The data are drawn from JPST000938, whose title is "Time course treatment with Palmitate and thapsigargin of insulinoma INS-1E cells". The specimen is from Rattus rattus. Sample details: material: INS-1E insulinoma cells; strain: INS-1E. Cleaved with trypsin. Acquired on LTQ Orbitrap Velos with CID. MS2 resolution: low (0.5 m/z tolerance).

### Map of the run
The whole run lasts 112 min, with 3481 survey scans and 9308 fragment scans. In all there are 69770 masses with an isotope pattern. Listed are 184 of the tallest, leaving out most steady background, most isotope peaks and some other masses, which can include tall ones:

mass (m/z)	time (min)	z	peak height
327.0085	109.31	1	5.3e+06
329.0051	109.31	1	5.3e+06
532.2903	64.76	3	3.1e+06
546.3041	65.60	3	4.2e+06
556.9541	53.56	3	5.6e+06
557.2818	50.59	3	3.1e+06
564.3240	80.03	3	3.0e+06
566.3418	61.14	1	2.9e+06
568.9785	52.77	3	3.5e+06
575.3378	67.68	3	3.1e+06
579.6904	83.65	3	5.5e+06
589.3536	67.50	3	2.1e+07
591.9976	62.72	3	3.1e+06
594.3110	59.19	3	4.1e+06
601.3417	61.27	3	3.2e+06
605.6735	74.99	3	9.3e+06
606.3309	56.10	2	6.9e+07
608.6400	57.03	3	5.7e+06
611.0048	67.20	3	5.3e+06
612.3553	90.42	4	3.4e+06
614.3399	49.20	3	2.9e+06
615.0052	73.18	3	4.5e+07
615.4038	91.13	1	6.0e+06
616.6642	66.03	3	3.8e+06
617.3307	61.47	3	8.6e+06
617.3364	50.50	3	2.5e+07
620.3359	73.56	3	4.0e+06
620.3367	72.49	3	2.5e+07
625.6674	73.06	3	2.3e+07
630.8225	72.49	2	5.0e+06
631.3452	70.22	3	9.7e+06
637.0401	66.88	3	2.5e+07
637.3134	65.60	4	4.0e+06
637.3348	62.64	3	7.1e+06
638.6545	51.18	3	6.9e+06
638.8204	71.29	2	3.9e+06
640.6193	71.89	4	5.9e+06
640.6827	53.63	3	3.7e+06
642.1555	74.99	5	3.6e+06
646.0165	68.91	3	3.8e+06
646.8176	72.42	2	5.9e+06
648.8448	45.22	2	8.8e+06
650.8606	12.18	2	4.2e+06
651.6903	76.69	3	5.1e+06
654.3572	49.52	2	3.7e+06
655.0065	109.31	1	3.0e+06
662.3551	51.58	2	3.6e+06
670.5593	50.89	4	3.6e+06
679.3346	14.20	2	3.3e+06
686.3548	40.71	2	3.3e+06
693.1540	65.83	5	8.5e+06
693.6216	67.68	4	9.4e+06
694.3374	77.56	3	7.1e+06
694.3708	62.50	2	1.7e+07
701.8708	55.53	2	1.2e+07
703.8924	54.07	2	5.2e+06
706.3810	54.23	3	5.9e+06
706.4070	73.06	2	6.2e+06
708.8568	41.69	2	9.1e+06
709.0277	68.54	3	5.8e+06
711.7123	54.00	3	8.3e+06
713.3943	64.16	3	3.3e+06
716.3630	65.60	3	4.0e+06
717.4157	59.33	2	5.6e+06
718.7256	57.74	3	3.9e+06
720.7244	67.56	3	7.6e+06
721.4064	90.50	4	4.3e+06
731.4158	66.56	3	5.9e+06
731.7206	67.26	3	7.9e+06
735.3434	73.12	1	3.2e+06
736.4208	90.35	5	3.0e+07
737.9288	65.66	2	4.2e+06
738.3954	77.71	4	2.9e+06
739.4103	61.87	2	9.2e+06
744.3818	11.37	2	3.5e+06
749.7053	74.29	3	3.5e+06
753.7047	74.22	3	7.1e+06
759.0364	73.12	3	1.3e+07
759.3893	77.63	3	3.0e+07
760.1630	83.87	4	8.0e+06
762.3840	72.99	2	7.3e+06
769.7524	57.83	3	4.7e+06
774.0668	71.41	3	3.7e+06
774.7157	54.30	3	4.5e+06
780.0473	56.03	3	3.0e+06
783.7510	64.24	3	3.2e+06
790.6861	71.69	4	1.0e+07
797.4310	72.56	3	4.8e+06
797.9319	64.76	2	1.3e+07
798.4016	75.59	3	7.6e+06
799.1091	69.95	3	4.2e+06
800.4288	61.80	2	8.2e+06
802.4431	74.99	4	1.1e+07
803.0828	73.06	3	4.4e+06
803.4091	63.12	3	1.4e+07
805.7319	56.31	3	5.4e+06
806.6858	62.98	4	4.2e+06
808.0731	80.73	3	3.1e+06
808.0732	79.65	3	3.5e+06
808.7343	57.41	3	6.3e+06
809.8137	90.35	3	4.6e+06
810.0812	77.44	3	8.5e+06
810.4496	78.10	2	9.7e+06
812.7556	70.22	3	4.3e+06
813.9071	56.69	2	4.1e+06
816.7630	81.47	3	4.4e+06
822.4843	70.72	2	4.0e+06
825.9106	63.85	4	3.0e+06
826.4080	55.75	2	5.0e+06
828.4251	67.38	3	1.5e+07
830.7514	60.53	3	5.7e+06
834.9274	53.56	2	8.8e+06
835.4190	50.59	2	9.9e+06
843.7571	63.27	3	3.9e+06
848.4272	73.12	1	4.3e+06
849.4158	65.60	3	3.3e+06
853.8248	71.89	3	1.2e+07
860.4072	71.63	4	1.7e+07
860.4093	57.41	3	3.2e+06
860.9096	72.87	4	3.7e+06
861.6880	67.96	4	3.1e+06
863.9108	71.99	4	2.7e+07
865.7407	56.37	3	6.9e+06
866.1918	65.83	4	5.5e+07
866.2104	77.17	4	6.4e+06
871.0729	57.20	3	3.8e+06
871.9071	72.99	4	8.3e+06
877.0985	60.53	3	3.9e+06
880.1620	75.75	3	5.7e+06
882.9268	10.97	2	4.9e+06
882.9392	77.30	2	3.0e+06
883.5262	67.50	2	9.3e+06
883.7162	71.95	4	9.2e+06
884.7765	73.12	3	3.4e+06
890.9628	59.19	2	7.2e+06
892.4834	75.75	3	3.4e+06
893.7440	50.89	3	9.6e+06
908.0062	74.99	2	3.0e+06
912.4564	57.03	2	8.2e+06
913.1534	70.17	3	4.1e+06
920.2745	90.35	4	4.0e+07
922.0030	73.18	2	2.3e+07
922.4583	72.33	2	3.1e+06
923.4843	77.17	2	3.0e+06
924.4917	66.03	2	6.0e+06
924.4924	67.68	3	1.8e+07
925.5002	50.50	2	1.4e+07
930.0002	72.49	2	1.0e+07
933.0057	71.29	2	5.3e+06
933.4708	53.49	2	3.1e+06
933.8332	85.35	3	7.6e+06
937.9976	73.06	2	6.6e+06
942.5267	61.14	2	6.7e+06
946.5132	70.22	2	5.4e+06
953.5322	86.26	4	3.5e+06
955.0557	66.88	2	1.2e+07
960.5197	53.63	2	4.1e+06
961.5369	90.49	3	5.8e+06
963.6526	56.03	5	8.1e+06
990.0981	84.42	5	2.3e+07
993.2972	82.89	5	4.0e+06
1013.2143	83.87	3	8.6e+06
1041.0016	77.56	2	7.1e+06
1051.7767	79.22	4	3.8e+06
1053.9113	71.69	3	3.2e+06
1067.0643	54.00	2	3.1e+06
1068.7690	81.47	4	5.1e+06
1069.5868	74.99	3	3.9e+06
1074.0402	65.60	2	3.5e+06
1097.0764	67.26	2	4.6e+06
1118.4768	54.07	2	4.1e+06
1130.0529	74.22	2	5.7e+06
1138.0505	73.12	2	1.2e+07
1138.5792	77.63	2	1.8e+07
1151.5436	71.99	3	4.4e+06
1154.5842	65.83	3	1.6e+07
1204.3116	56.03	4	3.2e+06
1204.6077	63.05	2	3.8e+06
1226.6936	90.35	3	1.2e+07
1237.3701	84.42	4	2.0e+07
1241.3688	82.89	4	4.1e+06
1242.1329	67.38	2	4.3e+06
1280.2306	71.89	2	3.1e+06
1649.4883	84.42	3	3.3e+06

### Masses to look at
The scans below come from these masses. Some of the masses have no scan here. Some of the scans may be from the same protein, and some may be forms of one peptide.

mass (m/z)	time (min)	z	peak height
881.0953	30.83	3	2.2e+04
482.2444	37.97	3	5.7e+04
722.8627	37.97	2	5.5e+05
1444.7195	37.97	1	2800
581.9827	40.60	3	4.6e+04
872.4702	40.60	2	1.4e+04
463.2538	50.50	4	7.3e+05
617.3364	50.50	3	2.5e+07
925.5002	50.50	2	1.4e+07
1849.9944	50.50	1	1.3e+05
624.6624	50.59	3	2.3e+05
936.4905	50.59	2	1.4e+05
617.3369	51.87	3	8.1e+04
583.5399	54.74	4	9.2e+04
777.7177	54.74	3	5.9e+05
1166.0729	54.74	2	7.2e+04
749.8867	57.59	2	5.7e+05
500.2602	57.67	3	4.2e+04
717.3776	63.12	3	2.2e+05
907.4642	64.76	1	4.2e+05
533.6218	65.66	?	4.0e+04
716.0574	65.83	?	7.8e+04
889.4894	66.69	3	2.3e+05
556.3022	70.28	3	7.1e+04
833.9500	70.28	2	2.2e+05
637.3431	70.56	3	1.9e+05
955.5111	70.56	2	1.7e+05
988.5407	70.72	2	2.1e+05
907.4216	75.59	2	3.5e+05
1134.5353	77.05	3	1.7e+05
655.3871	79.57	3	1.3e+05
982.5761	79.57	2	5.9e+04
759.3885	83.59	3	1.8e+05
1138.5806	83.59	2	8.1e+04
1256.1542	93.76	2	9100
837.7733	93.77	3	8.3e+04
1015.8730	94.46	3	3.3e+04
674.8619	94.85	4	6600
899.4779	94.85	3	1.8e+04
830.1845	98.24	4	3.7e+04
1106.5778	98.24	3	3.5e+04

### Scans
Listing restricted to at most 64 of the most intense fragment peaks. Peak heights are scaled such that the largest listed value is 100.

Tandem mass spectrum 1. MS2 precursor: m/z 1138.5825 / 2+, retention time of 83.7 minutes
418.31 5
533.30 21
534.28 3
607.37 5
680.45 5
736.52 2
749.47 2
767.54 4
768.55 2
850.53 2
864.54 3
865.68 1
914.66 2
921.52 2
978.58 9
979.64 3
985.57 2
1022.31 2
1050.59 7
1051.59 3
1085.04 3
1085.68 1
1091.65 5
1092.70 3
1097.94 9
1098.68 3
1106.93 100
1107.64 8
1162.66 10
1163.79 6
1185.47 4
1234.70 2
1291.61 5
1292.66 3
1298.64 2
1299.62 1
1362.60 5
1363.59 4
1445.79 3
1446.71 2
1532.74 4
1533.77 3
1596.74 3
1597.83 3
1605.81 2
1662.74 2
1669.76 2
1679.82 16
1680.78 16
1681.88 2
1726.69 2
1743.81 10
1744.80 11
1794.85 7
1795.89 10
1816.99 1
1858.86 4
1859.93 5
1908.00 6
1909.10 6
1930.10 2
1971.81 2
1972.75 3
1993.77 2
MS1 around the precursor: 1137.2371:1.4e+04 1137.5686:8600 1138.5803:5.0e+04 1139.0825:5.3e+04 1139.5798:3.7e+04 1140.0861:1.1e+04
Sequence: (+304.21)-LDFSM(+15.99)AEALNQEFLATR, 0.99
Labelled peaks: 533.30 (b2), 1744.80 (y15+i), 1743.81 (y15), 1162.66 (y10), 978.58 (y8), 1163.79 (y10+i), 1291.61 (y11), 607.37 (y5), 418.31 (b1), 1362.60 (y12), 1859.93 (y16+i), 1091.65 (y9), 680.45 (b3), 767.54 (b4), 1858.86 (y16), 1363.59 (y12+i), 1185.47 (b8), 1292.66 (y11+i), 534.28 (b2+i), 1092.70 (y9+i), 979.64 (y8+i), 1596.74 (y14), 1597.83 (y14+i), 864.54 (y7), 1930.10 (b14), 749.47 (b4-H2O), 1298.64 (b9), 985.57 (b6), 768.55 (b4+i), 1669.76 (b12), 1299.62 (b9+i), 865.68 (y7+i)

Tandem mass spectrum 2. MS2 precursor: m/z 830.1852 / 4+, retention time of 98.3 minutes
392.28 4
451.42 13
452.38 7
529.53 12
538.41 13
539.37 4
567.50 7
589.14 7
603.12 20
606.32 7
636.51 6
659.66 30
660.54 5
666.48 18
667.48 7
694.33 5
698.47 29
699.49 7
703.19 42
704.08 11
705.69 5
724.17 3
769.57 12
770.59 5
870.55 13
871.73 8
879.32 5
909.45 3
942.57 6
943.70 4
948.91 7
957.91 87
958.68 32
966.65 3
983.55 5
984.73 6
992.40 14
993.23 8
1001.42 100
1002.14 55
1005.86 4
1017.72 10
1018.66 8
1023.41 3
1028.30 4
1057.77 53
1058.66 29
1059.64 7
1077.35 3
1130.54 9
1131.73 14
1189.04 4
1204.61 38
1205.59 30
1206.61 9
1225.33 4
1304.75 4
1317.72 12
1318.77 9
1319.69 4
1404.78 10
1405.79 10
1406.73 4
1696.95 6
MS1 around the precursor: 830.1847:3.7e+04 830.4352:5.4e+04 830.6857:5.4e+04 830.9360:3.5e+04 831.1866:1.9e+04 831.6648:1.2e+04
Sequence: (+304.21)-FDVFEDFISPTTAAQTLLFTAC(+57.02)SK(+304.21), 0.99
Labelled peaks: 1001.42 (y16^2), 957.91 (y15^2), 1057.77 (y17^2), 703.19 (b9^2), 1204.61 (b7), 1205.59 (b7+i), 659.66 (b8^2), 698.47 (y3), 603.12 (b7^2), 666.48 (b3), 451.42 (y1), 870.55 (y5), 538.41 (y2), 769.57 (y4), 529.53 (b6^2), 1317.72 (b8), 1405.79 (b9+i), 1017.72 (y6), 1404.78 (b9), 1318.77 (b8+i), 1018.66 (y6+i), 871.73 (y5+i), 667.48 (b3+i), 452.38 (b1), 567.50 (b2), 699.49 (y3+i), 942.57 (b5), 770.59 (y4+i), 943.70 (b5+i)

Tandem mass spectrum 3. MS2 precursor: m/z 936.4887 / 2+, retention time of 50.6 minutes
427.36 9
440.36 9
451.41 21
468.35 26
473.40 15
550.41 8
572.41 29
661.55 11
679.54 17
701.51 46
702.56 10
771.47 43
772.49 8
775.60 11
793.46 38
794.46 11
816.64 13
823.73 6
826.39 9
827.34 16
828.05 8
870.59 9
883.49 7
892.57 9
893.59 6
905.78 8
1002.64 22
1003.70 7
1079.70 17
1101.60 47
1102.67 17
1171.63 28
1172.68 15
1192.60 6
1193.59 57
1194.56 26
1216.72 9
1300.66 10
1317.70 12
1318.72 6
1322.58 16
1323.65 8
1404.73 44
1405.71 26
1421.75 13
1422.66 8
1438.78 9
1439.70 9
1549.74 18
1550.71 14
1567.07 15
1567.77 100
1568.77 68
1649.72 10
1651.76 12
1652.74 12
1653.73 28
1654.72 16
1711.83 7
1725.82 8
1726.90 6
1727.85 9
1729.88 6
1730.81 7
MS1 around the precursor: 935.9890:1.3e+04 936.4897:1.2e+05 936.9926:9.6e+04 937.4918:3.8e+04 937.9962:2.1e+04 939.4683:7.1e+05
Sequence: (+304.21)-YSTDVSVDEVK(+304.21) + a sodium ion in place of a proton (+21.982 Da) (site open), 0.90
Labelled peaks: 1193.59 (b8), 1101.60 (y7), 1404.73 (y10), 771.47 (b4), 1194.56 (b8+i), 1405.71 (y10+i), 468.35 (b1), 1002.64 (y6), 451.41 (y1), 679.54 (y3), 1102.67 (y7+i), 1322.58 (b9), 1421.75 (b10), 816.64 (y4), 1317.70 (y9), 661.55 (y3-H2O), 1300.66 (y9-NH3), 1216.72 (y8), 440.36 (a1), 870.59 (b5), 550.41 (y2), 1323.65 (b9+i), 1422.66 (b10+i), 772.49 (b4+i), 1003.70 (y6+i), 1318.72 (y9+i)

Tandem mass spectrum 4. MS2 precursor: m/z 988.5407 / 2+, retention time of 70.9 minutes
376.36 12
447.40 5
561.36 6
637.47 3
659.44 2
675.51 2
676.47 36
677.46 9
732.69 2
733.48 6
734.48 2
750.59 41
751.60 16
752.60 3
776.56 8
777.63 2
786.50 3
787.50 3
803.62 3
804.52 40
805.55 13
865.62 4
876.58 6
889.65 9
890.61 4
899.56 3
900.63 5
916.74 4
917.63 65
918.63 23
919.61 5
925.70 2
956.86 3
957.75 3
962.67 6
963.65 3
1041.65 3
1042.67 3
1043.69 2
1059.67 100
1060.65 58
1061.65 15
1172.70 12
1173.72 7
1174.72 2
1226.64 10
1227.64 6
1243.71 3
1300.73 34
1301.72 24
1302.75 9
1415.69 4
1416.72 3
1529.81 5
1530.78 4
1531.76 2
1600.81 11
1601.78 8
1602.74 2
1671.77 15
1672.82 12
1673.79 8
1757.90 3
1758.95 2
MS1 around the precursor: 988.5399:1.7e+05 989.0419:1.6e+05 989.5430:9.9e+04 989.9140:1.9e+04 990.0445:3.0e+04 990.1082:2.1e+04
Sequence: none found

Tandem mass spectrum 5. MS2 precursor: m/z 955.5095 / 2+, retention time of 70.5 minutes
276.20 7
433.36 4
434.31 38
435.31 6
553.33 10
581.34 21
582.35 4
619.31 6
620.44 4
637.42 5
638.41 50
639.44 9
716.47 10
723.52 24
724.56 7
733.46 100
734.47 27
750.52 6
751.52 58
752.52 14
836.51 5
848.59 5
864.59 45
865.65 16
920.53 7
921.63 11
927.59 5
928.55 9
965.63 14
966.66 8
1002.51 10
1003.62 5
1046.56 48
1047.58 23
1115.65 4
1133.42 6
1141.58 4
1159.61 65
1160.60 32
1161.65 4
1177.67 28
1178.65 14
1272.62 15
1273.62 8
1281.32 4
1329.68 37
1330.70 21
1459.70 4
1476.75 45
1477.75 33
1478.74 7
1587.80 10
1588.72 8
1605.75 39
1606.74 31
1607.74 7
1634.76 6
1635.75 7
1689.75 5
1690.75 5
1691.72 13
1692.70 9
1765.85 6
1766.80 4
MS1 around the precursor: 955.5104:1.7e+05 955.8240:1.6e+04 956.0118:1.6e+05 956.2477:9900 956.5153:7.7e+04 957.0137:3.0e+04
Sequence: (+304.21)-EFGILTPDNLTETR, 0.99
Labelled peaks: 733.46 (y6), 1159.61 (y10), 751.52 (b4), 638.41 (b3), 1046.56 (y9), 1476.75 (y13), 864.59 (b5), 434.31 (b1), 1329.68 (y12), 1477.75 (y13+i), 1160.60 (y10+i), 1177.67 (b8), 734.47 (y6+i), 723.52 (a4), 1047.58 (y9+i), 581.34 (b2), 1330.70 (y12+i), 865.65 (b5+i), 1272.62 (y11), 752.52 (b4+i), 965.63 (b6), 1178.65 (b8+i), 716.47 (y6-NH3), 553.33 (a2), 928.55 (y8-NH3), 639.44 (b3+i), 966.66 (b6+i), 1635.75 (b12+i), 276.20 (y2), 619.31 (y5), 1634.76 (b12), 435.31 (b1+i), 848.59 (y7), 927.59 (y8-H2O), 836.51 (a5), 582.35 (b2+i), 1459.70 (y13-NH3), 1141.58 (y10-H2O)

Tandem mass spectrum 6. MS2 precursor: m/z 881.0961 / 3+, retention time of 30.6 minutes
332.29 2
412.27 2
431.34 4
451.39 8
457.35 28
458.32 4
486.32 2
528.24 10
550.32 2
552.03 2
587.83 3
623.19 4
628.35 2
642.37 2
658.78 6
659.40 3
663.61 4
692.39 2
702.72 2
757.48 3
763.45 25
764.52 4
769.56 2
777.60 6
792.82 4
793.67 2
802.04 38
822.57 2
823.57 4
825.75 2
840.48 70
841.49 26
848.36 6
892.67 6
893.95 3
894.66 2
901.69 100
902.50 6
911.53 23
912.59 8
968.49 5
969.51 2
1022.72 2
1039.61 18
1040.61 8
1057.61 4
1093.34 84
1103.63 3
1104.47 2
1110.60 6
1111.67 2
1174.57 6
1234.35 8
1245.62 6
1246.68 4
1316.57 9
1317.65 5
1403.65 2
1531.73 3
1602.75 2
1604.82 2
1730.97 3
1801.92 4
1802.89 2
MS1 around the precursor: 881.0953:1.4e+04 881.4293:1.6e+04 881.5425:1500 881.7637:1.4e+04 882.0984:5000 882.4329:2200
Sequence: (+304.21)-EEEAPGGEAAASQAQAPTNAPGGAR, 0.99
Labelled peaks: 901.69 (b16^2), 1093.34 (b20^2), 840.48 (y9), 802.04 (b14^2), 457.35 (y5), 841.49 (y9+i), 763.45 (b4), 911.53 (y10), 1039.61 (y11), 528.24 (y6), 1316.57 (b11), 912.59 (y10+i), 1234.35 (b24^2), 1040.61 (y11+i), 1245.62 (b10), 1110.60 (y12), 1174.57 (b9), 1317.65 (b11+i), 1057.61 (b19^2), 663.61 (y14^2), 1801.92 (b16), 1246.68 (b10+i), 764.52 (b4+i), 458.32 (y5+i), 757.48 (b13-H2O^2), 1531.73 (b13), 1103.63 (b8), 1730.97 (b15), 692.39 (b3), 1111.67 (y12+i), 1602.75 (b14), 1403.65 (b12), 1802.89 (b16+i), 642.37 (y7)

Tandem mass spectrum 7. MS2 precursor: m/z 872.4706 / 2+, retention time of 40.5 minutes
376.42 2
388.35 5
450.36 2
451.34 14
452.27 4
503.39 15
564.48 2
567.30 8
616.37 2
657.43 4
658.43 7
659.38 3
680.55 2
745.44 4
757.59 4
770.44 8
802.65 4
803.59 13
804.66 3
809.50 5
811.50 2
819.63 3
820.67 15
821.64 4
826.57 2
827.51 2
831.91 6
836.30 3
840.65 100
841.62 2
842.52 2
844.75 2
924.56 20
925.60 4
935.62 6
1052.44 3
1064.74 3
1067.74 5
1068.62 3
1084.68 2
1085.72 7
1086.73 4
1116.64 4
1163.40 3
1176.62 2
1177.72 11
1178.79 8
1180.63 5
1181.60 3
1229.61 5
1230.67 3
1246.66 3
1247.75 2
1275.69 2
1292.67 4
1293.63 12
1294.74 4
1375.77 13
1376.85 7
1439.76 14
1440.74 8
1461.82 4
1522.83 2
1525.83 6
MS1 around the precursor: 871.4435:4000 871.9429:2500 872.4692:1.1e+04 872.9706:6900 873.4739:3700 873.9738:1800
Sequence: (+304.21)-M(+15.99)DLEDQQIK(+304.21), 0.99
Labelled peaks: 924.56 (b5), 820.67 (y4), 451.34 (y1), 803.59 (y4-NH3), 1293.63 (b8), 1177.72 (y7), 567.30 (b2), 1178.79 (y7+i), 935.62 (y5), 1180.63 (b7), 809.50 (b4), 1294.74 (b8+i), 1292.67 (y8), 925.60 (b5+i), 452.27 (b1), 821.64 (y4+i), 804.66 (y4-NH3+i), 1064.74 (y6), 1052.44 (b6), 1181.60 (b7+i), 564.48 (y2), 680.55 (b3)

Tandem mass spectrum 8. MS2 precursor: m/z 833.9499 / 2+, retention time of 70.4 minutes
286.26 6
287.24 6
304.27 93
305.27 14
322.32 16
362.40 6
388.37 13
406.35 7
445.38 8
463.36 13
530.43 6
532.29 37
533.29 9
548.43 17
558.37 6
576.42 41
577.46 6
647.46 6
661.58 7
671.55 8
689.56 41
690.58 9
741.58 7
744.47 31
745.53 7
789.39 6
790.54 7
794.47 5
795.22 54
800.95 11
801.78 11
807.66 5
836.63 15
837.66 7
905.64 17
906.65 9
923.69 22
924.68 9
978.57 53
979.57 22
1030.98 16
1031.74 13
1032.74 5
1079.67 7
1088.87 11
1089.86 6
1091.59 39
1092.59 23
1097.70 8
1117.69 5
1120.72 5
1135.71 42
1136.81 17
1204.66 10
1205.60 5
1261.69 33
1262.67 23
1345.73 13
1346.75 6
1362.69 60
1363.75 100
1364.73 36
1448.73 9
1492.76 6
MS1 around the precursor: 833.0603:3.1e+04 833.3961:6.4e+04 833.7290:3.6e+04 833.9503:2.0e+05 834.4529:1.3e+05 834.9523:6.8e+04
Sequence: (+304.21)-TGLLFSPDIDER, 0.99
Labelled peaks: 1363.75 (b10), 304.27 (y2), 978.57 (y8), 1135.71 (b8), 689.56 (b4), 576.42 (b3), 1091.59 (y9), 532.29 (y4), 1364.73 (b10+i), 1261.69 (y11), 744.47 (y6), 1262.67 (y11+i), 1092.59 (y9+i), 979.57 (y8+i), 923.69 (b6), 905.64 (b6-H2O), 1136.81 (b8+i), 548.43 (a3), 836.63 (b5), 1345.73 (b10-H2O), 463.36 (b2), 1204.66 (y10), 690.58 (b4+i), 924.68 (b6+i), 533.29 (y4+i), 906.65 (b6-H2O+i), 671.55 (b4-H2O), 445.38 (b2-H2O), 745.53 (y6+i), 406.35 (b1), 661.58 (a4), 837.66 (b5+i), 1346.75 (b10-H2O+i), 558.37 (b3-H2O), 1492.76 (b11), 286.26 (y2-H2O), 647.46 (y5), 577.46 (b3+i), 1117.69 (b8-H2O), 1205.60 (y10+i)

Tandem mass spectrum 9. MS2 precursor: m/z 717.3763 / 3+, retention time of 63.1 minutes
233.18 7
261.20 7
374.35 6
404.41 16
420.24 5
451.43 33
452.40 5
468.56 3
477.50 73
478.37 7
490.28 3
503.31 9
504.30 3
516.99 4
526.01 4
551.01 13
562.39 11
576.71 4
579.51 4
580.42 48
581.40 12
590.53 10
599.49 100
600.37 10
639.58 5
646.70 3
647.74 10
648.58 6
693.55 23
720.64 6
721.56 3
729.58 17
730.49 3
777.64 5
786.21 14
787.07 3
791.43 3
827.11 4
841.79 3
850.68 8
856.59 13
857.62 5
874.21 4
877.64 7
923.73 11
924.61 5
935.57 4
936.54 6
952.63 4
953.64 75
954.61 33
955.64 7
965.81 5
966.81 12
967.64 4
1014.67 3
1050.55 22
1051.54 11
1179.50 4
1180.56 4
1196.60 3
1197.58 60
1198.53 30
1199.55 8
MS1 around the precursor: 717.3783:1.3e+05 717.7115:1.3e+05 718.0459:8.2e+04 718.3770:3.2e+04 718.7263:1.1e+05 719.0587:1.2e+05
Sequence: (+304.21)-VGSGDTN(+0.98)NFPYLEK(+304.21), 0.70; or (+304.21)-VGSGDTNN(+0.98)FPYLEK(+304.21), 0.20
These differ only in where the modification sits.
Labelled peaks, taking the likeliest candidate: 599.49 (b9^2), 953.64 (y5), 477.50 (y5^2), 1197.58 (b9), 580.42 (y2), 954.61 (y5+i), 451.43 (y1), 1198.53 (b9+i), 693.55 (y3), 1050.55 (b8), 729.58 (b11^2), 404.41 (b1), 786.21 (b12^2), 856.59 (y4), 551.01 (y6^2), 581.40 (y2+i), 562.39 (y2-H2O), 1051.54 (b8+i), 590.53 (b9-H2O^2), 647.74 (b10^2), 850.68 (b13^2), 936.54 (b7), 857.62 (y4+i), 452.40 (y1+i), 526.01 (b8^2), 874.21 (y13^2), 935.57 (y5-H2O)

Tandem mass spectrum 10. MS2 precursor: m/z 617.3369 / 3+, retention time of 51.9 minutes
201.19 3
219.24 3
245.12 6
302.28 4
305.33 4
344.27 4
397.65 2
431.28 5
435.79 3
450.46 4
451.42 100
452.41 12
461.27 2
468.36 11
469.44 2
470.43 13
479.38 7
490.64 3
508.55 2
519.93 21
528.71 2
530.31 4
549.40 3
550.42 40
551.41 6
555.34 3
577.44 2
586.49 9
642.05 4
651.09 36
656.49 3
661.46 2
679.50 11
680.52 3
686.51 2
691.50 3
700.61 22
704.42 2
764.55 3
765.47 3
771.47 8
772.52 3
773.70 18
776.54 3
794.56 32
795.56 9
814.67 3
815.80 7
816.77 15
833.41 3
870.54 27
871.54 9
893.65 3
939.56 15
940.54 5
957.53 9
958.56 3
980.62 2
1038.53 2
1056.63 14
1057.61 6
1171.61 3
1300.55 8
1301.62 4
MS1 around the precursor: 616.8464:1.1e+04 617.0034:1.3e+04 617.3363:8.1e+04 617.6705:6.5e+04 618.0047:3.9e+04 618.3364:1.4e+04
Relative to scan 3, this peptide measures about 21.97 Da lighter. The peaks in common include that scan's b1, b4, b5, y1, y2 and y3. Moved by the same mass: scan 3's b8 to 1171.61, b9 to 1300.55, y4 to 794.56, y6 to 980.62.
Sequence: (+304.21)-YSTDVSVDEVK(+304.21), 0.99
Labelled peaks: 451.42 (y1), 550.42 (y2), 651.09 (b9^2), 794.56 (y4), 870.54 (b5), 700.61 (b10^2), 519.93 (b7-H2O^2), 939.56 (b6-H2O), 1056.63 (b7), 470.43 (b6-H2O^2), 452.41 (y1+i), 468.36 (b1), 679.50 (y3), 957.53 (b6), 795.56 (y4+i), 586.49 (b8^2), 871.54 (b5+i), 771.47 (b4), 1300.55 (b9), 479.38 (b6^2), 551.41 (y2+i), 1057.61 (b7+i), 940.54 (b6-H2O+i), 642.05 (b9-H2O^2), 1301.62 (b9+i), 435.79 (b5^2), 555.34 (b2), 776.54 (y4-H2O), 1171.61 (b8), 893.65 (y5), 958.56 (b6+i), 680.52 (y3+i), 656.49 (b3), 772.52 (b4+i), 691.50 (b10-H2O^2), 980.62 (y6), 469.44 (b1+i), 661.46 (y3-H2O)

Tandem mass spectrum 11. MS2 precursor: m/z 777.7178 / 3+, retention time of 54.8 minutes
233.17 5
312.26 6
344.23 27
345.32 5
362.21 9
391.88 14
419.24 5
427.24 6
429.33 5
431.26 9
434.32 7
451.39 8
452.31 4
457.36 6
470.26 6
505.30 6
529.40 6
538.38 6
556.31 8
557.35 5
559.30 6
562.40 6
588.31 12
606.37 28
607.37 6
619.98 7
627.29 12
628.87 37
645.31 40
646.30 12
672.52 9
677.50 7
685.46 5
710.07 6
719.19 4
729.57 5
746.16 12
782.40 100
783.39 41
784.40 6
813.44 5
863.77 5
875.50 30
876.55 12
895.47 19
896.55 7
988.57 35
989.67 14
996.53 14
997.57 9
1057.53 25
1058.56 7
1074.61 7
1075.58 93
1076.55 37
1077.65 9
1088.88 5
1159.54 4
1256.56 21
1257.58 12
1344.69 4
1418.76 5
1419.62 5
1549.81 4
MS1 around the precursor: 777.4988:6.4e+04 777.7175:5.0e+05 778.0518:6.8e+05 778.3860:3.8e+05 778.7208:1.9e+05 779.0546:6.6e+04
Sequence: (+304.21)-EATPGDISPYTIPEEDRH, 0.99
Labelled peaks: 782.40 (y6), 1075.58 (b8), 783.39 (y6+i), 1076.55 (b8+i), 628.87 (y10^2), 988.57 (b7), 875.50 (b6), 606.37 (b3), 1057.53 (b8-H2O), 1256.56 (y10), 895.47 (y7), 996.53 (y8), 391.88 (y6^2), 989.67 (b7+i), 876.55 (b6+i), 588.31 (b3-H2O), 1257.58 (y10+i), 672.52 (y11^2), 997.57 (y8+i), 556.31 (y4), 1058.56 (b8-H2O+i), 896.55 (y7+i), 619.98 (y10-H2O^2), 434.32 (b1), 312.26 (y2), 505.30 (b2), 607.37 (b3+i), 427.24 (y3), 710.07 (b11-H2O^2), 1088.88 (b17^2), 1418.76 (b11-H2O), 1419.62 (b11-H2O+i), 1159.54 (y9), 1549.81 (b12)

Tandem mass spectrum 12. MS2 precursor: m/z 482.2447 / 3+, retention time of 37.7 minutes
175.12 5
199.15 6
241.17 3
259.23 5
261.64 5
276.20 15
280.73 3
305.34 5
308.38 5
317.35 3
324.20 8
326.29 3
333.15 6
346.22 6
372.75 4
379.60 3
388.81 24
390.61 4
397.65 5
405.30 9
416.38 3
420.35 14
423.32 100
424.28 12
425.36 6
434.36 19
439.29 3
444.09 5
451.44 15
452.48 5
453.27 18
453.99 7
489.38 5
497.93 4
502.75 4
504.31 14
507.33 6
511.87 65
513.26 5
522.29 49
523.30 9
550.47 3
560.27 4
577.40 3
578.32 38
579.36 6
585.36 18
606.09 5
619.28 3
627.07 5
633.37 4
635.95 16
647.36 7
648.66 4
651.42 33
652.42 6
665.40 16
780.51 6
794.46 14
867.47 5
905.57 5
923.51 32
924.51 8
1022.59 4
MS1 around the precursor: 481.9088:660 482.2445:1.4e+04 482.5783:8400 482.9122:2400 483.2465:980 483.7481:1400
Sequence: (+304.21)-DSASEEVFTR, 0.99
Labelled peaks: 423.32 (y3), 511.87 (b7^2), 522.29 (y4), 578.32 (b3), 651.42 (y5), 923.51 (b6), 388.81 (b5-H2O^2), 434.36 (y7^2), 453.27 (b6-H2O^2), 585.36 (b8^2), 635.95 (b9^2), 665.40 (b4), 276.20 (y2), 794.46 (b5), 420.35 (b1), 504.31 (y9-H2O^2 or y4-H2O), 424.28 (y3+i), 523.30 (y4+i), 405.30 (y3-H2O), 924.51 (b6+i), 647.36 (b4-H2O), 652.42 (y5+i), 507.33 (b2), 780.51 (y6), 579.36 (b3+i), 259.23 (y2-NH3), 175.12 (y1), 867.47 (y7), 489.38 (b2-H2O), 513.26 (y9^2), 1022.59 (b7), 633.37 (y5-H2O), 550.47 (a3), 326.29 (y5^2)

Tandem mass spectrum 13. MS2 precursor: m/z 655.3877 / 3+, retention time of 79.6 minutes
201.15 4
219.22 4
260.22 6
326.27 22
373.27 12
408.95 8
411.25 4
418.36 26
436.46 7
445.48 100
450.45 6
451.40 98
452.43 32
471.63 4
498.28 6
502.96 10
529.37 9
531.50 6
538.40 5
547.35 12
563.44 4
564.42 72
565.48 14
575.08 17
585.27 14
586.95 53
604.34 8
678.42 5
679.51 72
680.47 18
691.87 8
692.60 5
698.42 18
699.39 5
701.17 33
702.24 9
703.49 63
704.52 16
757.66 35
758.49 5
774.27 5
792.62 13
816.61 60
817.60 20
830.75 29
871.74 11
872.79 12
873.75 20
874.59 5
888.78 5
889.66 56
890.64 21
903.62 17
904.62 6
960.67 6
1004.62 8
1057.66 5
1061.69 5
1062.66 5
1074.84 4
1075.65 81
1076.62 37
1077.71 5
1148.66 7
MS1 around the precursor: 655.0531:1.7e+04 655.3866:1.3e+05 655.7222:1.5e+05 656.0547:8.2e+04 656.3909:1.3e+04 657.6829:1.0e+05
Sequence: (+304.21)-IEGVLSGDPLDLK(+304.21), 0.99
Labelled peaks: 445.48 (y5^2), 451.40 (y1), 1075.65 (b8), 679.51 (y3), 564.42 (y2), 703.49 (b4), 816.61 (b5), 889.66 (y5), 586.95 (b9^2), 1076.62 (b8+i), 757.66 (b12^2), 701.17 (b11^2), 418.36 (b1), 890.64 (y5+i), 817.60 (b5+i), 680.47 (y3+i), 575.08 (y8^2), 903.62 (b6), 704.52 (b4+i), 565.48 (y2+i), 792.62 (y4), 547.35 (b2), 502.96 (y6^2), 529.37 (b2-H2O or b8-H2O^2), 408.95 (b5^2), 604.34 (b3), 1004.62 (y6), 1148.66 (y8), 960.67 (b7), 904.62 (b6+i), 531.50 (y7^2), 538.40 (b8^2), 1061.69 (y7), 1057.66 (b8-H2O), 774.27 (y12^2), 1062.66 (y7+i)

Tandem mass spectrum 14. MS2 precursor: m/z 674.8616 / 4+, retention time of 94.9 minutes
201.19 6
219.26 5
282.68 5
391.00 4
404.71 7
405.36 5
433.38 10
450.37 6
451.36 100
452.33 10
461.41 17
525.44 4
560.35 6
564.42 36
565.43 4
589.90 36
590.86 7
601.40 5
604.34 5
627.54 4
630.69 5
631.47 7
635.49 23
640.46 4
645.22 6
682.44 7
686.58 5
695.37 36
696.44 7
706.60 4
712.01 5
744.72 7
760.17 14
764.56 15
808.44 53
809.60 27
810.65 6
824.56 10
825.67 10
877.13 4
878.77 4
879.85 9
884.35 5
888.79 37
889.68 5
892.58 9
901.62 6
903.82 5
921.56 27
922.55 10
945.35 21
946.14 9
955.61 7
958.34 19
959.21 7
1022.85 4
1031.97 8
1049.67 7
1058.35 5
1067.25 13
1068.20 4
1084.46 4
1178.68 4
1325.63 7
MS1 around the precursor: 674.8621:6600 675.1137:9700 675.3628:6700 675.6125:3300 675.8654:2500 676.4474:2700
Sequence: (+304.21)-QM(+15.99)DLLQEFYETTLEALK(+304.21), 0.99
Labelled peaks: 451.36 (y1), 808.44 (b4), 888.79 (y12^2), 695.37 (b3), 564.42 (y2), 589.90 (b7^2), 921.56 (b5), 635.49 (y3), 945.35 (y13^2), 461.41 (b5^2), 764.56 (y4), 760.17 (y10^2), 1067.25 (b15^2), 433.38 (b1 or y1-H2O), 922.55 (b5+i), 452.33 (y1+i), 824.56 (y11^2), 879.85 (y12-H2O^2 or y12-NH3^2), 1031.97 (b14^2), 1325.63 (b8), 1049.67 (b6), 696.44 (b3+i), 901.62 (b12-H2O^2), 686.58 (y9^2), 405.36 (a1), 565.43 (y2+i), 1178.68 (b7)

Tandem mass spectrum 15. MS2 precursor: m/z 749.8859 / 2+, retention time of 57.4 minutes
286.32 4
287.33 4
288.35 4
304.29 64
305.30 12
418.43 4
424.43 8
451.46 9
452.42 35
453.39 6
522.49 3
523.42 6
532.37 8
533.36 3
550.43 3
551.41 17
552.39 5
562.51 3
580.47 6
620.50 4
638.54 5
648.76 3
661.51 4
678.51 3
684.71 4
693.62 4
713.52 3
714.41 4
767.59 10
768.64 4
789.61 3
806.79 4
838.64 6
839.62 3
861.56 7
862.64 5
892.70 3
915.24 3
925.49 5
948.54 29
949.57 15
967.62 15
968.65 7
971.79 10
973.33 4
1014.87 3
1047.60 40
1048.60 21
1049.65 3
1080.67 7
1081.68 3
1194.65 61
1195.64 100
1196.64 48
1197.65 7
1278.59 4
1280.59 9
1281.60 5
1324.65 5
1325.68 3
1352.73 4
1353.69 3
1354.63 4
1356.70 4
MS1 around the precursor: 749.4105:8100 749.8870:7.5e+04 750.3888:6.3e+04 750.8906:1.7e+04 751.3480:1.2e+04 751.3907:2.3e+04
Sequence: (+304.21)-FVSEAELDER, 0.99
Labelled peaks: 1195.64 (b8), 304.29 (y2), 1196.64 (b8+i), 1047.60 (y9), 452.42 (b1), 948.54 (y8), 1048.60 (y9+i), 551.41 (b2), 967.62 (b6), 767.59 (b4), 532.37 (y4), 424.43 (a1), 968.65 (b6+i), 861.56 (y7), 1080.67 (b7), 523.42 (a2), 838.64 (b5), 453.39 (b1+i), 552.39 (b2+i), 638.54 (b3), 1324.65 (b9), 862.64 (y7+i), 620.50 (b3-H2O), 287.33 (y2-NH3), 661.51 (y5), 768.64 (b4+i), 286.32 (y2-H2O), 714.41 (y6-H2O), 1325.68 (b9+i), 1081.68 (b7+i), 839.62 (b5+i)

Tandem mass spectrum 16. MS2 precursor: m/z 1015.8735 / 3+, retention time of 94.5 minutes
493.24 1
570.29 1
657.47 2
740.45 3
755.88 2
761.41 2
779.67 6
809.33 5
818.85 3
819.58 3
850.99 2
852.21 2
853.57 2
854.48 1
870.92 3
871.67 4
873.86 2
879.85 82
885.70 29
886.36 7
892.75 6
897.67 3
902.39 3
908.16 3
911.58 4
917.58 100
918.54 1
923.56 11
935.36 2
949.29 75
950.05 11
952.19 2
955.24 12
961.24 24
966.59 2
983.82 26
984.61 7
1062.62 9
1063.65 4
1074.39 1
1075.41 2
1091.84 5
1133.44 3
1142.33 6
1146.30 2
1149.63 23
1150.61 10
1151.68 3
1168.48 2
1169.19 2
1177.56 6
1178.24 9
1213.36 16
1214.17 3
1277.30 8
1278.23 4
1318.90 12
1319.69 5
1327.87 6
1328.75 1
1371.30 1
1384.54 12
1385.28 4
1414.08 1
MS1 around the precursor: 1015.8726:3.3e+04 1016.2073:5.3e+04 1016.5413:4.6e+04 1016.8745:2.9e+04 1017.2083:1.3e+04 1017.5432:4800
Sequence: (+304.21)-M(+15.99)K(+304.21)FDVFEDFISPTTAAQTLLF, 0.99
Labelled peaks: 949.29 (b10^2), 1149.63 (y11), 1213.36 (b16^2), 1318.90 (b18-H2O^2), 1384.54 (b19^2), 1150.61 (y11+i), 1062.62 (y10), 1277.30 (b17^2), 1177.56 (b15^2), 1142.33 (b14^2), 1327.87 (b18^2), 1091.84 (b13^2), 1063.65 (y10+i)

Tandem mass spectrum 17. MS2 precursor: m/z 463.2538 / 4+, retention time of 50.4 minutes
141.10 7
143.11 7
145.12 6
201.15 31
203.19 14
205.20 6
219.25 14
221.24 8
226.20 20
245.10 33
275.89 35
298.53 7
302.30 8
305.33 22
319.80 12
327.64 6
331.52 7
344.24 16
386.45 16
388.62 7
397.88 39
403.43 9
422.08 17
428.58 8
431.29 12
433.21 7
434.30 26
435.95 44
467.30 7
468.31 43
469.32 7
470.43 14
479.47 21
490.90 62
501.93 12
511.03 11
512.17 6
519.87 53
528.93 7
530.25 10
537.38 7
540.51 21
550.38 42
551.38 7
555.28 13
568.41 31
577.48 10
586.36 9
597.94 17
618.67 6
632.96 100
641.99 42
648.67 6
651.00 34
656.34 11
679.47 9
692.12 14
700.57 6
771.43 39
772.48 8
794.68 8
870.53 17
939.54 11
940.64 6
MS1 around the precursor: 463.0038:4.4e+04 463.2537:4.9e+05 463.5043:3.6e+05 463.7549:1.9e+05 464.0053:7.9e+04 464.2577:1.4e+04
Same neutral mass as scan 10, at another charge. Recurring here: that scan's b5^2, b6^2, b8^2, b9^2, b10^2, y2, y3 and y4.
Sequence: (+304.21)-YSTDVSVDEVK(+304.21), 0.99
Labelled peaks: 490.90 (y6^2), 519.87 (b7-H2O^2), 435.95 (b5^2), 468.31 (b1), 550.38 (y2), 641.99 (b9-H2O^2), 771.43 (b4), 397.88 (y4^2), 275.89 (y2^2), 651.00 (b9^2), 434.30 (y1-NH3), 540.51 (y7^2), 479.47 (b6^2), 226.20 (y1^2), 597.94 (y8^2), 870.53 (b5), 386.45 (b4^2), 692.12 (y10^2), 470.43 (b6-H2O^2), 555.28 (b2), 656.34 (b3), 939.54 (b6-H2O), 577.48 (b8-H2O^2), 586.36 (b8^2), 679.47 (y3), 772.48 (b4+i), 794.68 (y4), 551.38 (y2+i), 528.93 (b7^2), 469.32 (b1+i), 537.38 (b2-H2O), 648.67 (y9^2), 940.64 (b6-H2O+i), 700.57 (b10^2)

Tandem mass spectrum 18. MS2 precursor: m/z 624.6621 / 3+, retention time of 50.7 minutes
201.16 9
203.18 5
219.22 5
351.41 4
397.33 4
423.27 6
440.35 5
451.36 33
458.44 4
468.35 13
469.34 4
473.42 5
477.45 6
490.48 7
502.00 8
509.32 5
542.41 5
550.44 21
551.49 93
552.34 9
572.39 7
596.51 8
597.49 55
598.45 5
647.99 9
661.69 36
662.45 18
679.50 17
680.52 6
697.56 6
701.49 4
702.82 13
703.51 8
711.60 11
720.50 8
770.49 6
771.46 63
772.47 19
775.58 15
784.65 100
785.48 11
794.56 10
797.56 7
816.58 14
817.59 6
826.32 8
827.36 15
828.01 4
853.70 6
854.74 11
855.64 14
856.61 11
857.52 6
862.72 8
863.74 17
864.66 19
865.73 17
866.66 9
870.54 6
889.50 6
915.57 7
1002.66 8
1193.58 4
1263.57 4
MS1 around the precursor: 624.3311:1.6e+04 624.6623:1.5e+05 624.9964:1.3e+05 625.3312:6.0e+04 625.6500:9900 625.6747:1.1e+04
The same neutral mass as scan 3, at another charge and at about the same time. Shared peaks include that scan's b4, b5, b8, y1, y2, y3, y4 and y6.
Sequence: (+304.21)-YSTDVSVDEVK(+304.21) plus a sodium ion in place of a proton (+21.982 Da), site not determined, 0.90
Labelled peaks: 551.49 (y7^2), 771.46 (b4), 597.49 (b8^2), 661.69 (b9^2), 451.36 (y1), 550.44 (y2), 772.47 (b4+i), 679.50 (y3), 816.58 (y4), 468.35 (b1), 711.60 (b10^2), 502.00 (y6^2), 1002.66 (y6), 915.57 (y5), 680.52 (y3+i), 817.59 (y4+i), 870.54 (b5), 542.41 (y7-H2O^2), 440.35 (a1), 1193.58 (b8), 469.34 (b1+i), 458.44 (y5^2)

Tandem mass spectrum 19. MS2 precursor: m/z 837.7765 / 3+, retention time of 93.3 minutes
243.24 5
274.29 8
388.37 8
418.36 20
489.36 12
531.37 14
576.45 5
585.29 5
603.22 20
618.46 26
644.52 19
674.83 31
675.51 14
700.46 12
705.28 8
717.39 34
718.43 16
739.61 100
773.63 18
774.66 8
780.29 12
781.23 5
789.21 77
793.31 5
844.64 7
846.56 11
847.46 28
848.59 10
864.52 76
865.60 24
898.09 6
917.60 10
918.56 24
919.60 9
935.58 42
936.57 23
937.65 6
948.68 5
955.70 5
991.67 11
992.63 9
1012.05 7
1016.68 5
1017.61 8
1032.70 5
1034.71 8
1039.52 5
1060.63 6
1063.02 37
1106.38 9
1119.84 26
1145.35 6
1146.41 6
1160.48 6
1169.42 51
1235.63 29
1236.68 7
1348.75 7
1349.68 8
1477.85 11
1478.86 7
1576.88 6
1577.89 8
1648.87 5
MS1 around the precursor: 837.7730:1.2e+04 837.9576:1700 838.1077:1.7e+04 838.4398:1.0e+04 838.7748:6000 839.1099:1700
Sequence: (+304.21)-LLLEAM(+15.99)DELEVAFNNTNVR, 0.90
Labelled peaks: 739.61 (b10^2), 789.21 (b11^2), 864.52 (y7), 1169.42 (b18^2), 935.58 (y8), 1063.02 (b16^2), 717.39 (y6), 674.83 (b9^2), 1235.63 (b8), 847.46 (y7-NH3), 1119.84 (b17^2), 618.46 (b8^2), 918.56 (y8-NH3), 865.60 (y7+i), 936.57 (y8+i), 418.36 (b1), 644.52 (b3), 773.63 (b4), 718.43 (y6+i), 531.37 (b2), 489.36 (y4), 700.46 (y6-NH3), 991.67 (b6), 846.56 (y7-H2O), 1477.85 (b10), 848.59 (y7-NH3+i), 917.60 (y8-H2O), 919.60 (y8-NH3+i), 1034.71 (y9), 774.66 (b4+i), 1017.61 (y9-NH3), 388.37 (y3), 274.29 (y2), 1236.68 (b8+i), 1348.75 (b9), 1012.05 (b15^2), 844.64 (b5), 1478.86 (b10+i), 898.09 (b13^2), 1576.88 (b11), 1016.68 (y9-H2O), 585.29 (y5-H2O)

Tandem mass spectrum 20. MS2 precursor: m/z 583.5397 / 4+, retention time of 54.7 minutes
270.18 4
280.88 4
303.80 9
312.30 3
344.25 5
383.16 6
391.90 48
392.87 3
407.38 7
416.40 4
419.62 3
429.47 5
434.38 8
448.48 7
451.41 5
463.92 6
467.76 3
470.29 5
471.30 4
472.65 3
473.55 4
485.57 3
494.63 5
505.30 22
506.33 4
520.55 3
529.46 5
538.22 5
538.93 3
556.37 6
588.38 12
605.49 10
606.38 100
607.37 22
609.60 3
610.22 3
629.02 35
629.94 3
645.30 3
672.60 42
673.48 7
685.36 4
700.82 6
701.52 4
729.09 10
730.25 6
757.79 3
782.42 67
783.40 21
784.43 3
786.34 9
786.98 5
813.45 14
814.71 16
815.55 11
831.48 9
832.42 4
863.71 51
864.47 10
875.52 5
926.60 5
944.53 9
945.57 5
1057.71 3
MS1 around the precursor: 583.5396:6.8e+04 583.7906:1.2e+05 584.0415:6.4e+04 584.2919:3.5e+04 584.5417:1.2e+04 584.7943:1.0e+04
The same neutral mass as scan 11, at another charge and at about the same time. The peaks in common include scan 11's b3, b6, y2, y4, y6, y6^2, y10^2 and y11^2.
Sequence: (+304.21)-EATPGDISPYTIPEEDRH, 0.99
Labelled peaks: 606.38 (b3), 782.42 (y6), 863.71 (y15^2), 391.90 (y6^2), 672.60 (y11^2), 629.02 (y10^2), 607.37 (b3+i), 505.30 (b2), 783.40 (y6+i), 814.71 (y14^2 or b13-H2O^2), 588.38 (b3-H2O), 729.09 (y12^2), 786.34 (y13^2), 303.80 (b3^2), 434.38 (b1), 556.37 (y4), 875.52 (b6), 506.33 (b2+i), 312.30 (y2)

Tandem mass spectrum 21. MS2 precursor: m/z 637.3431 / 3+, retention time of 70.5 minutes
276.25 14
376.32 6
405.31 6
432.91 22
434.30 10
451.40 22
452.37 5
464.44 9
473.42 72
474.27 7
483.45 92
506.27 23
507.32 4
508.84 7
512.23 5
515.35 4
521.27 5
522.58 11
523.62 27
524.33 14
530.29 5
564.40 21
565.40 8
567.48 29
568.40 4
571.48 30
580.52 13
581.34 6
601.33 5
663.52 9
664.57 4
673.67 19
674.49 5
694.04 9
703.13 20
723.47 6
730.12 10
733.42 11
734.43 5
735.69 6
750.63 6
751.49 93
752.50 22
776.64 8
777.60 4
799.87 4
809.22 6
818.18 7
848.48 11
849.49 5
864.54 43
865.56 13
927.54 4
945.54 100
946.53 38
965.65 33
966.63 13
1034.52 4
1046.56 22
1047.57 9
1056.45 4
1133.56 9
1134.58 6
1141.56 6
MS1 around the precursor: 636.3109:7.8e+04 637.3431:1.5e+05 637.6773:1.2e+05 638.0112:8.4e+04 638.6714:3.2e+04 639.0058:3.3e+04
Same neutral mass as scan 5, in a different charge state and at about the same time. Shared peaks include scan 5's b1, b4, b5, b6, y2, y6, y7 and y9.
Sequence: (+304.21)-EFGILTPDNLTETR, 0.99
Labelled peaks: 945.54 (y8), 751.49 (b4), 483.45 (b6^2), 473.42 (y8^2), 864.54 (b5), 946.53 (y8+i), 965.65 (b6), 571.48 (y10-H2O^2), 506.27 (y4), 432.91 (b5^2), 1046.56 (y9), 752.50 (b4+i), 703.13 (b10^2), 276.25 (y2), 865.56 (b5+i), 580.52 (y10^2 or b8-H2O^2), 966.63 (b6+i), 848.48 (y7), 733.42 (y6), 434.30 (b1), 730.12 (y13-H2O^2), 694.04 (b10-H2O^2), 1047.57 (y9+i), 464.44 (y8-H2O^2), 818.18 (b12^2), 405.31 (y3), 723.47 (a4), 601.33 (y5-H2O), 849.49 (y7+i), 734.43 (y6+i), 507.32 (y4+i), 927.54 (y8-H2O)

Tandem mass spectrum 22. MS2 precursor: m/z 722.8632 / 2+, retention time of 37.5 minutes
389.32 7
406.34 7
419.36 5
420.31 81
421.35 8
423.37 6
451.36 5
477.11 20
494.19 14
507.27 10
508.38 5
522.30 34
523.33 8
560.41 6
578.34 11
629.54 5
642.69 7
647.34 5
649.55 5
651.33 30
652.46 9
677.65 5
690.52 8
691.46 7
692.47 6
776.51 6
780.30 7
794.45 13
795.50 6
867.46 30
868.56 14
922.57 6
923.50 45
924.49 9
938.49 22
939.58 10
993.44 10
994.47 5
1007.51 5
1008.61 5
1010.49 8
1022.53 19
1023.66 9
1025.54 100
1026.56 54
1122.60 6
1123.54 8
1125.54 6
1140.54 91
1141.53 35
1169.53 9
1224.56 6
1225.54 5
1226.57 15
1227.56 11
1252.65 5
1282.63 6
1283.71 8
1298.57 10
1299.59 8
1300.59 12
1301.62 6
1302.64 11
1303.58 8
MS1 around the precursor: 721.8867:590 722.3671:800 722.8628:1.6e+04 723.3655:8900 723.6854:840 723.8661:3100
The same neutral mass as scan 12, at another charge and at about the same time. The peaks in common include that scan's b3, b5, b6, b7, y3, y4, y5 and y7.
Sequence: (+304.21)-DSASEEVFTR, 0.99
Labelled peaks: 1025.54 (y9), 420.31 (b1), 1026.56 (y9+i), 923.50 (b6), 522.30 (y4), 867.46 (y7), 651.33 (y5), 938.49 (y8), 1022.53 (b7), 868.56 (y7+i), 794.45 (b5), 578.34 (b3), 939.58 (y8+i), 507.27 (b2), 924.49 (b6+i), 1023.66 (b7+i), 1169.53 (b8), 652.46 (y5+i), 421.35 (b1+i), 523.33 (y4+i), 406.34 (y3-NH3), 423.37 (y3), 776.51 (b5-H2O), 795.50 (b5+i), 560.41 (b3-H2O), 1007.51 (y9-H2O), 647.34 (b4-H2O), 1252.65 (b9-H2O)

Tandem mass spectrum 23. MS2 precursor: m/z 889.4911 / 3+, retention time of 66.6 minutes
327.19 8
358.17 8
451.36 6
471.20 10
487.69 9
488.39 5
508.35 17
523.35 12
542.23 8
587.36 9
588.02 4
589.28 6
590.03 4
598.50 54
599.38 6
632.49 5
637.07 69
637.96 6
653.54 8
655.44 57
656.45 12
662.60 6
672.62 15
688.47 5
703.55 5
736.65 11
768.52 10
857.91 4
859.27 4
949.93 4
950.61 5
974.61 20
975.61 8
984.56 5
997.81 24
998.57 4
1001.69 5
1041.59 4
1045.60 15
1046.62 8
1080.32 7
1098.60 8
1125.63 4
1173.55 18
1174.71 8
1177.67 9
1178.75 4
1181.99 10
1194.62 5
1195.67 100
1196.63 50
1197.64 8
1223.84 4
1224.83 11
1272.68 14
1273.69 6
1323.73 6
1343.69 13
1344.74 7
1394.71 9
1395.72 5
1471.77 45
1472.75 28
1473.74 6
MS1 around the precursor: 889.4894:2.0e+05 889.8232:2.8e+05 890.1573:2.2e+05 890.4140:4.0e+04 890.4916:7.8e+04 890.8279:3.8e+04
Sequence: (+42.01)-ADEIAK(+304.21)AQVAQPGGDTIFGK(+304.21), 0.99
Labelled peaks: 1195.67 (y9), 637.07 (b9^2), 655.44 (y3), 598.50 (y9^2), 1196.63 (y9+i), 1471.77 (b11), 1472.75 (b11+i), 997.81 (b17-H2O^2), 974.61 (b6), 1173.55 (b8), 508.35 (y2), 672.62 (b10^2), 1045.60 (b7), 1272.68 (b9), 1343.69 (b10), 523.35 (b7^2), 656.45 (y3+i), 736.65 (b11^2), 768.52 (y4), 471.20 (b4), 487.69 (b6^2), 1177.67 (y9-H2O), 1394.71 (y11), 587.36 (b8^2), 358.17 (b3), 975.61 (b6+i), 1174.71 (b8+i), 653.54 (y10-H2O^2), 542.23 (b5), 1046.62 (b7+i), 1080.32 (b18^2), 1344.74 (b10+i), 1273.69 (b9+i), 1323.73 (y10), 662.60 (y10^2), 451.36 (y1), 1395.72 (y11+i), 984.56 (y6), 1178.75 (y9-H2O+i), 949.93 (b16^2), 1041.59 (y7)

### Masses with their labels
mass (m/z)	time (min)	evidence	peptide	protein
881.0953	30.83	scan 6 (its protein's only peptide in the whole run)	(+304.21)-EEEAPGGEAAASQAQAPTNAPGGAR	Pole4 (rests on one peptide)
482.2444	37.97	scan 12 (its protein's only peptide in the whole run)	(+304.21)-DSASEEVFTR	Ube3c (rests on one peptide)
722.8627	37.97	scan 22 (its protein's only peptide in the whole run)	(+304.21)-DSASEEVFTR	Ube3c (rests on one peptide)
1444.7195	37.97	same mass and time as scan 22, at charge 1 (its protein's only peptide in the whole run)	(+304.21)-DSASEEVFTR	Ube3c (rests on one peptide)
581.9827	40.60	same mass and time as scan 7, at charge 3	(+304.21)-M(+15.99)DLEDQQIK(+304.21)	Supt5h
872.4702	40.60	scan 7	(+304.21)-M(+15.99)DLEDQQIK(+304.21)	Supt5h
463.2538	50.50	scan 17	(+304.21)-YSTDVSVDEVK(+304.21)	Glud1
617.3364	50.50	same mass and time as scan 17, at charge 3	(+304.21)-YSTDVSVDEVK(+304.21)	Glud1
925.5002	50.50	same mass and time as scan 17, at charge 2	(+304.21)-YSTDVSVDEVK(+304.21)	Glud1
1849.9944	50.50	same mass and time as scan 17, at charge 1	(+304.21)-YSTDVSVDEVK(+304.21)	Glud1
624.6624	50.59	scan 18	(+304.21)-YSTDVSVDEVK(+304.21) with a sodium ion in place of a proton (+21.982 Da) (unlocalised)	Glud1
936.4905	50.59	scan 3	(+304.21)-YSTDVSVDEVK(+304.21) + a sodium ion in place of a proton (+21.982 Da) (site open)	Glud1
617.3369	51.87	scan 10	(+304.21)-YSTDVSVDEVK(+304.21)	Glud1
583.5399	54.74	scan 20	(+304.21)-EATPGDISPYTIPEEDRH	Ipo7
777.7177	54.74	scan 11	(+304.21)-EATPGDISPYTIPEEDRH	Ipo7
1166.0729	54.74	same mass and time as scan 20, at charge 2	(+304.21)-EATPGDISPYTIPEEDRH	Ipo7
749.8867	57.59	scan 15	(+304.21)-FVSEAELDER	Psme3ip1
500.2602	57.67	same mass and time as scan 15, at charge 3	(+304.21)-FVSEAELDER	Psme3ip1
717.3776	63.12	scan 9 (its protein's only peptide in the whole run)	(+304.21)-VGSGDTN(+0.98)NFPYLEK(+304.21) (site uncertain)	Nans (rests on one peptide)
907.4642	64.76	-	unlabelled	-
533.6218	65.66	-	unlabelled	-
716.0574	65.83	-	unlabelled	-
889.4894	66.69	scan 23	(+42.01)-ADEIAK(+304.21)AQVAQPGGDTIFGK(+304.21)	Hint1
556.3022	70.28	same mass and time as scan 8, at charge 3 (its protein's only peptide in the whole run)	(+304.21)-TGLLFSPDIDER	Arhgap11a (rests on one peptide)
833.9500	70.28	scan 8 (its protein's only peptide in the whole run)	(+304.21)-TGLLFSPDIDER	Arhgap11a (rests on one peptide)
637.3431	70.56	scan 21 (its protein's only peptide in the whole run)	(+304.21)-EFGILTPDNLTETR	Igtp (rests on one peptide)
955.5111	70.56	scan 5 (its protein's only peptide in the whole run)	(+304.21)-EFGILTPDNLTETR	Igtp (rests on one peptide)
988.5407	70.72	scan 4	unlabelled	-
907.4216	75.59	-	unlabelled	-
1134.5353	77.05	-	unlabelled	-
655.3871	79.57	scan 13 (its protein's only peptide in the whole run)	(+304.21)-IEGVLSGDPLDLK(+304.21)	Atp13a3 (rests on one peptide)
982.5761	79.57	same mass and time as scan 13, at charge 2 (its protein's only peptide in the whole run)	(+304.21)-IEGVLSGDPLDLK(+304.21)	Atp13a3 (rests on one peptide)
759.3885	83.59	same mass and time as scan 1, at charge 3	(+304.21)-LDFSM(+15.99)AEALNQEFLATR	Prph
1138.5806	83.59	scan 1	(+304.21)-LDFSM(+15.99)AEALNQEFLATR	Prph
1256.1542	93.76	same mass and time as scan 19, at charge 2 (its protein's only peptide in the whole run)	(+304.21)-LLLEAM(+15.99)DELEVAFNNTNVR	Acaca (rests on one peptide)
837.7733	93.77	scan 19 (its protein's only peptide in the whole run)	(+304.21)-LLLEAM(+15.99)DELEVAFNNTNVR	Acaca (rests on one peptide)
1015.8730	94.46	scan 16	(+304.21)-M(+15.99)K(+304.21)FDVFEDFISPTTAAQTLLF	Ipo7
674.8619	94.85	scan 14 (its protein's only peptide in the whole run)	(+304.21)-QM(+15.99)DLLQEFYETTLEALK(+304.21)	Cops2 (rests on one peptide)
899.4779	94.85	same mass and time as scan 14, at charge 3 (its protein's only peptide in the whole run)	(+304.21)-QM(+15.99)DLLQEFYETTLEALK(+304.21)	Cops2 (rests on one peptide)
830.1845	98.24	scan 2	(+304.21)-FDVFEDFISPTTAAQTLLFTAC(+57.02)SK(+304.21)	Ipo7
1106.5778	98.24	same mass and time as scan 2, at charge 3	(+304.21)-FDVFEDFISPTTAAQTLLFTAC(+57.02)SK(+304.21)	Ipo7

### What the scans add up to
- Scans 2, 11, 16 and 20: 3 peptides of Importin 7 (Predicted), isoform CRA_c (Ipo7, A6I801, Rattus norvegicus). These scans cover residues 72-89 and 378-403 of its 1038 residues.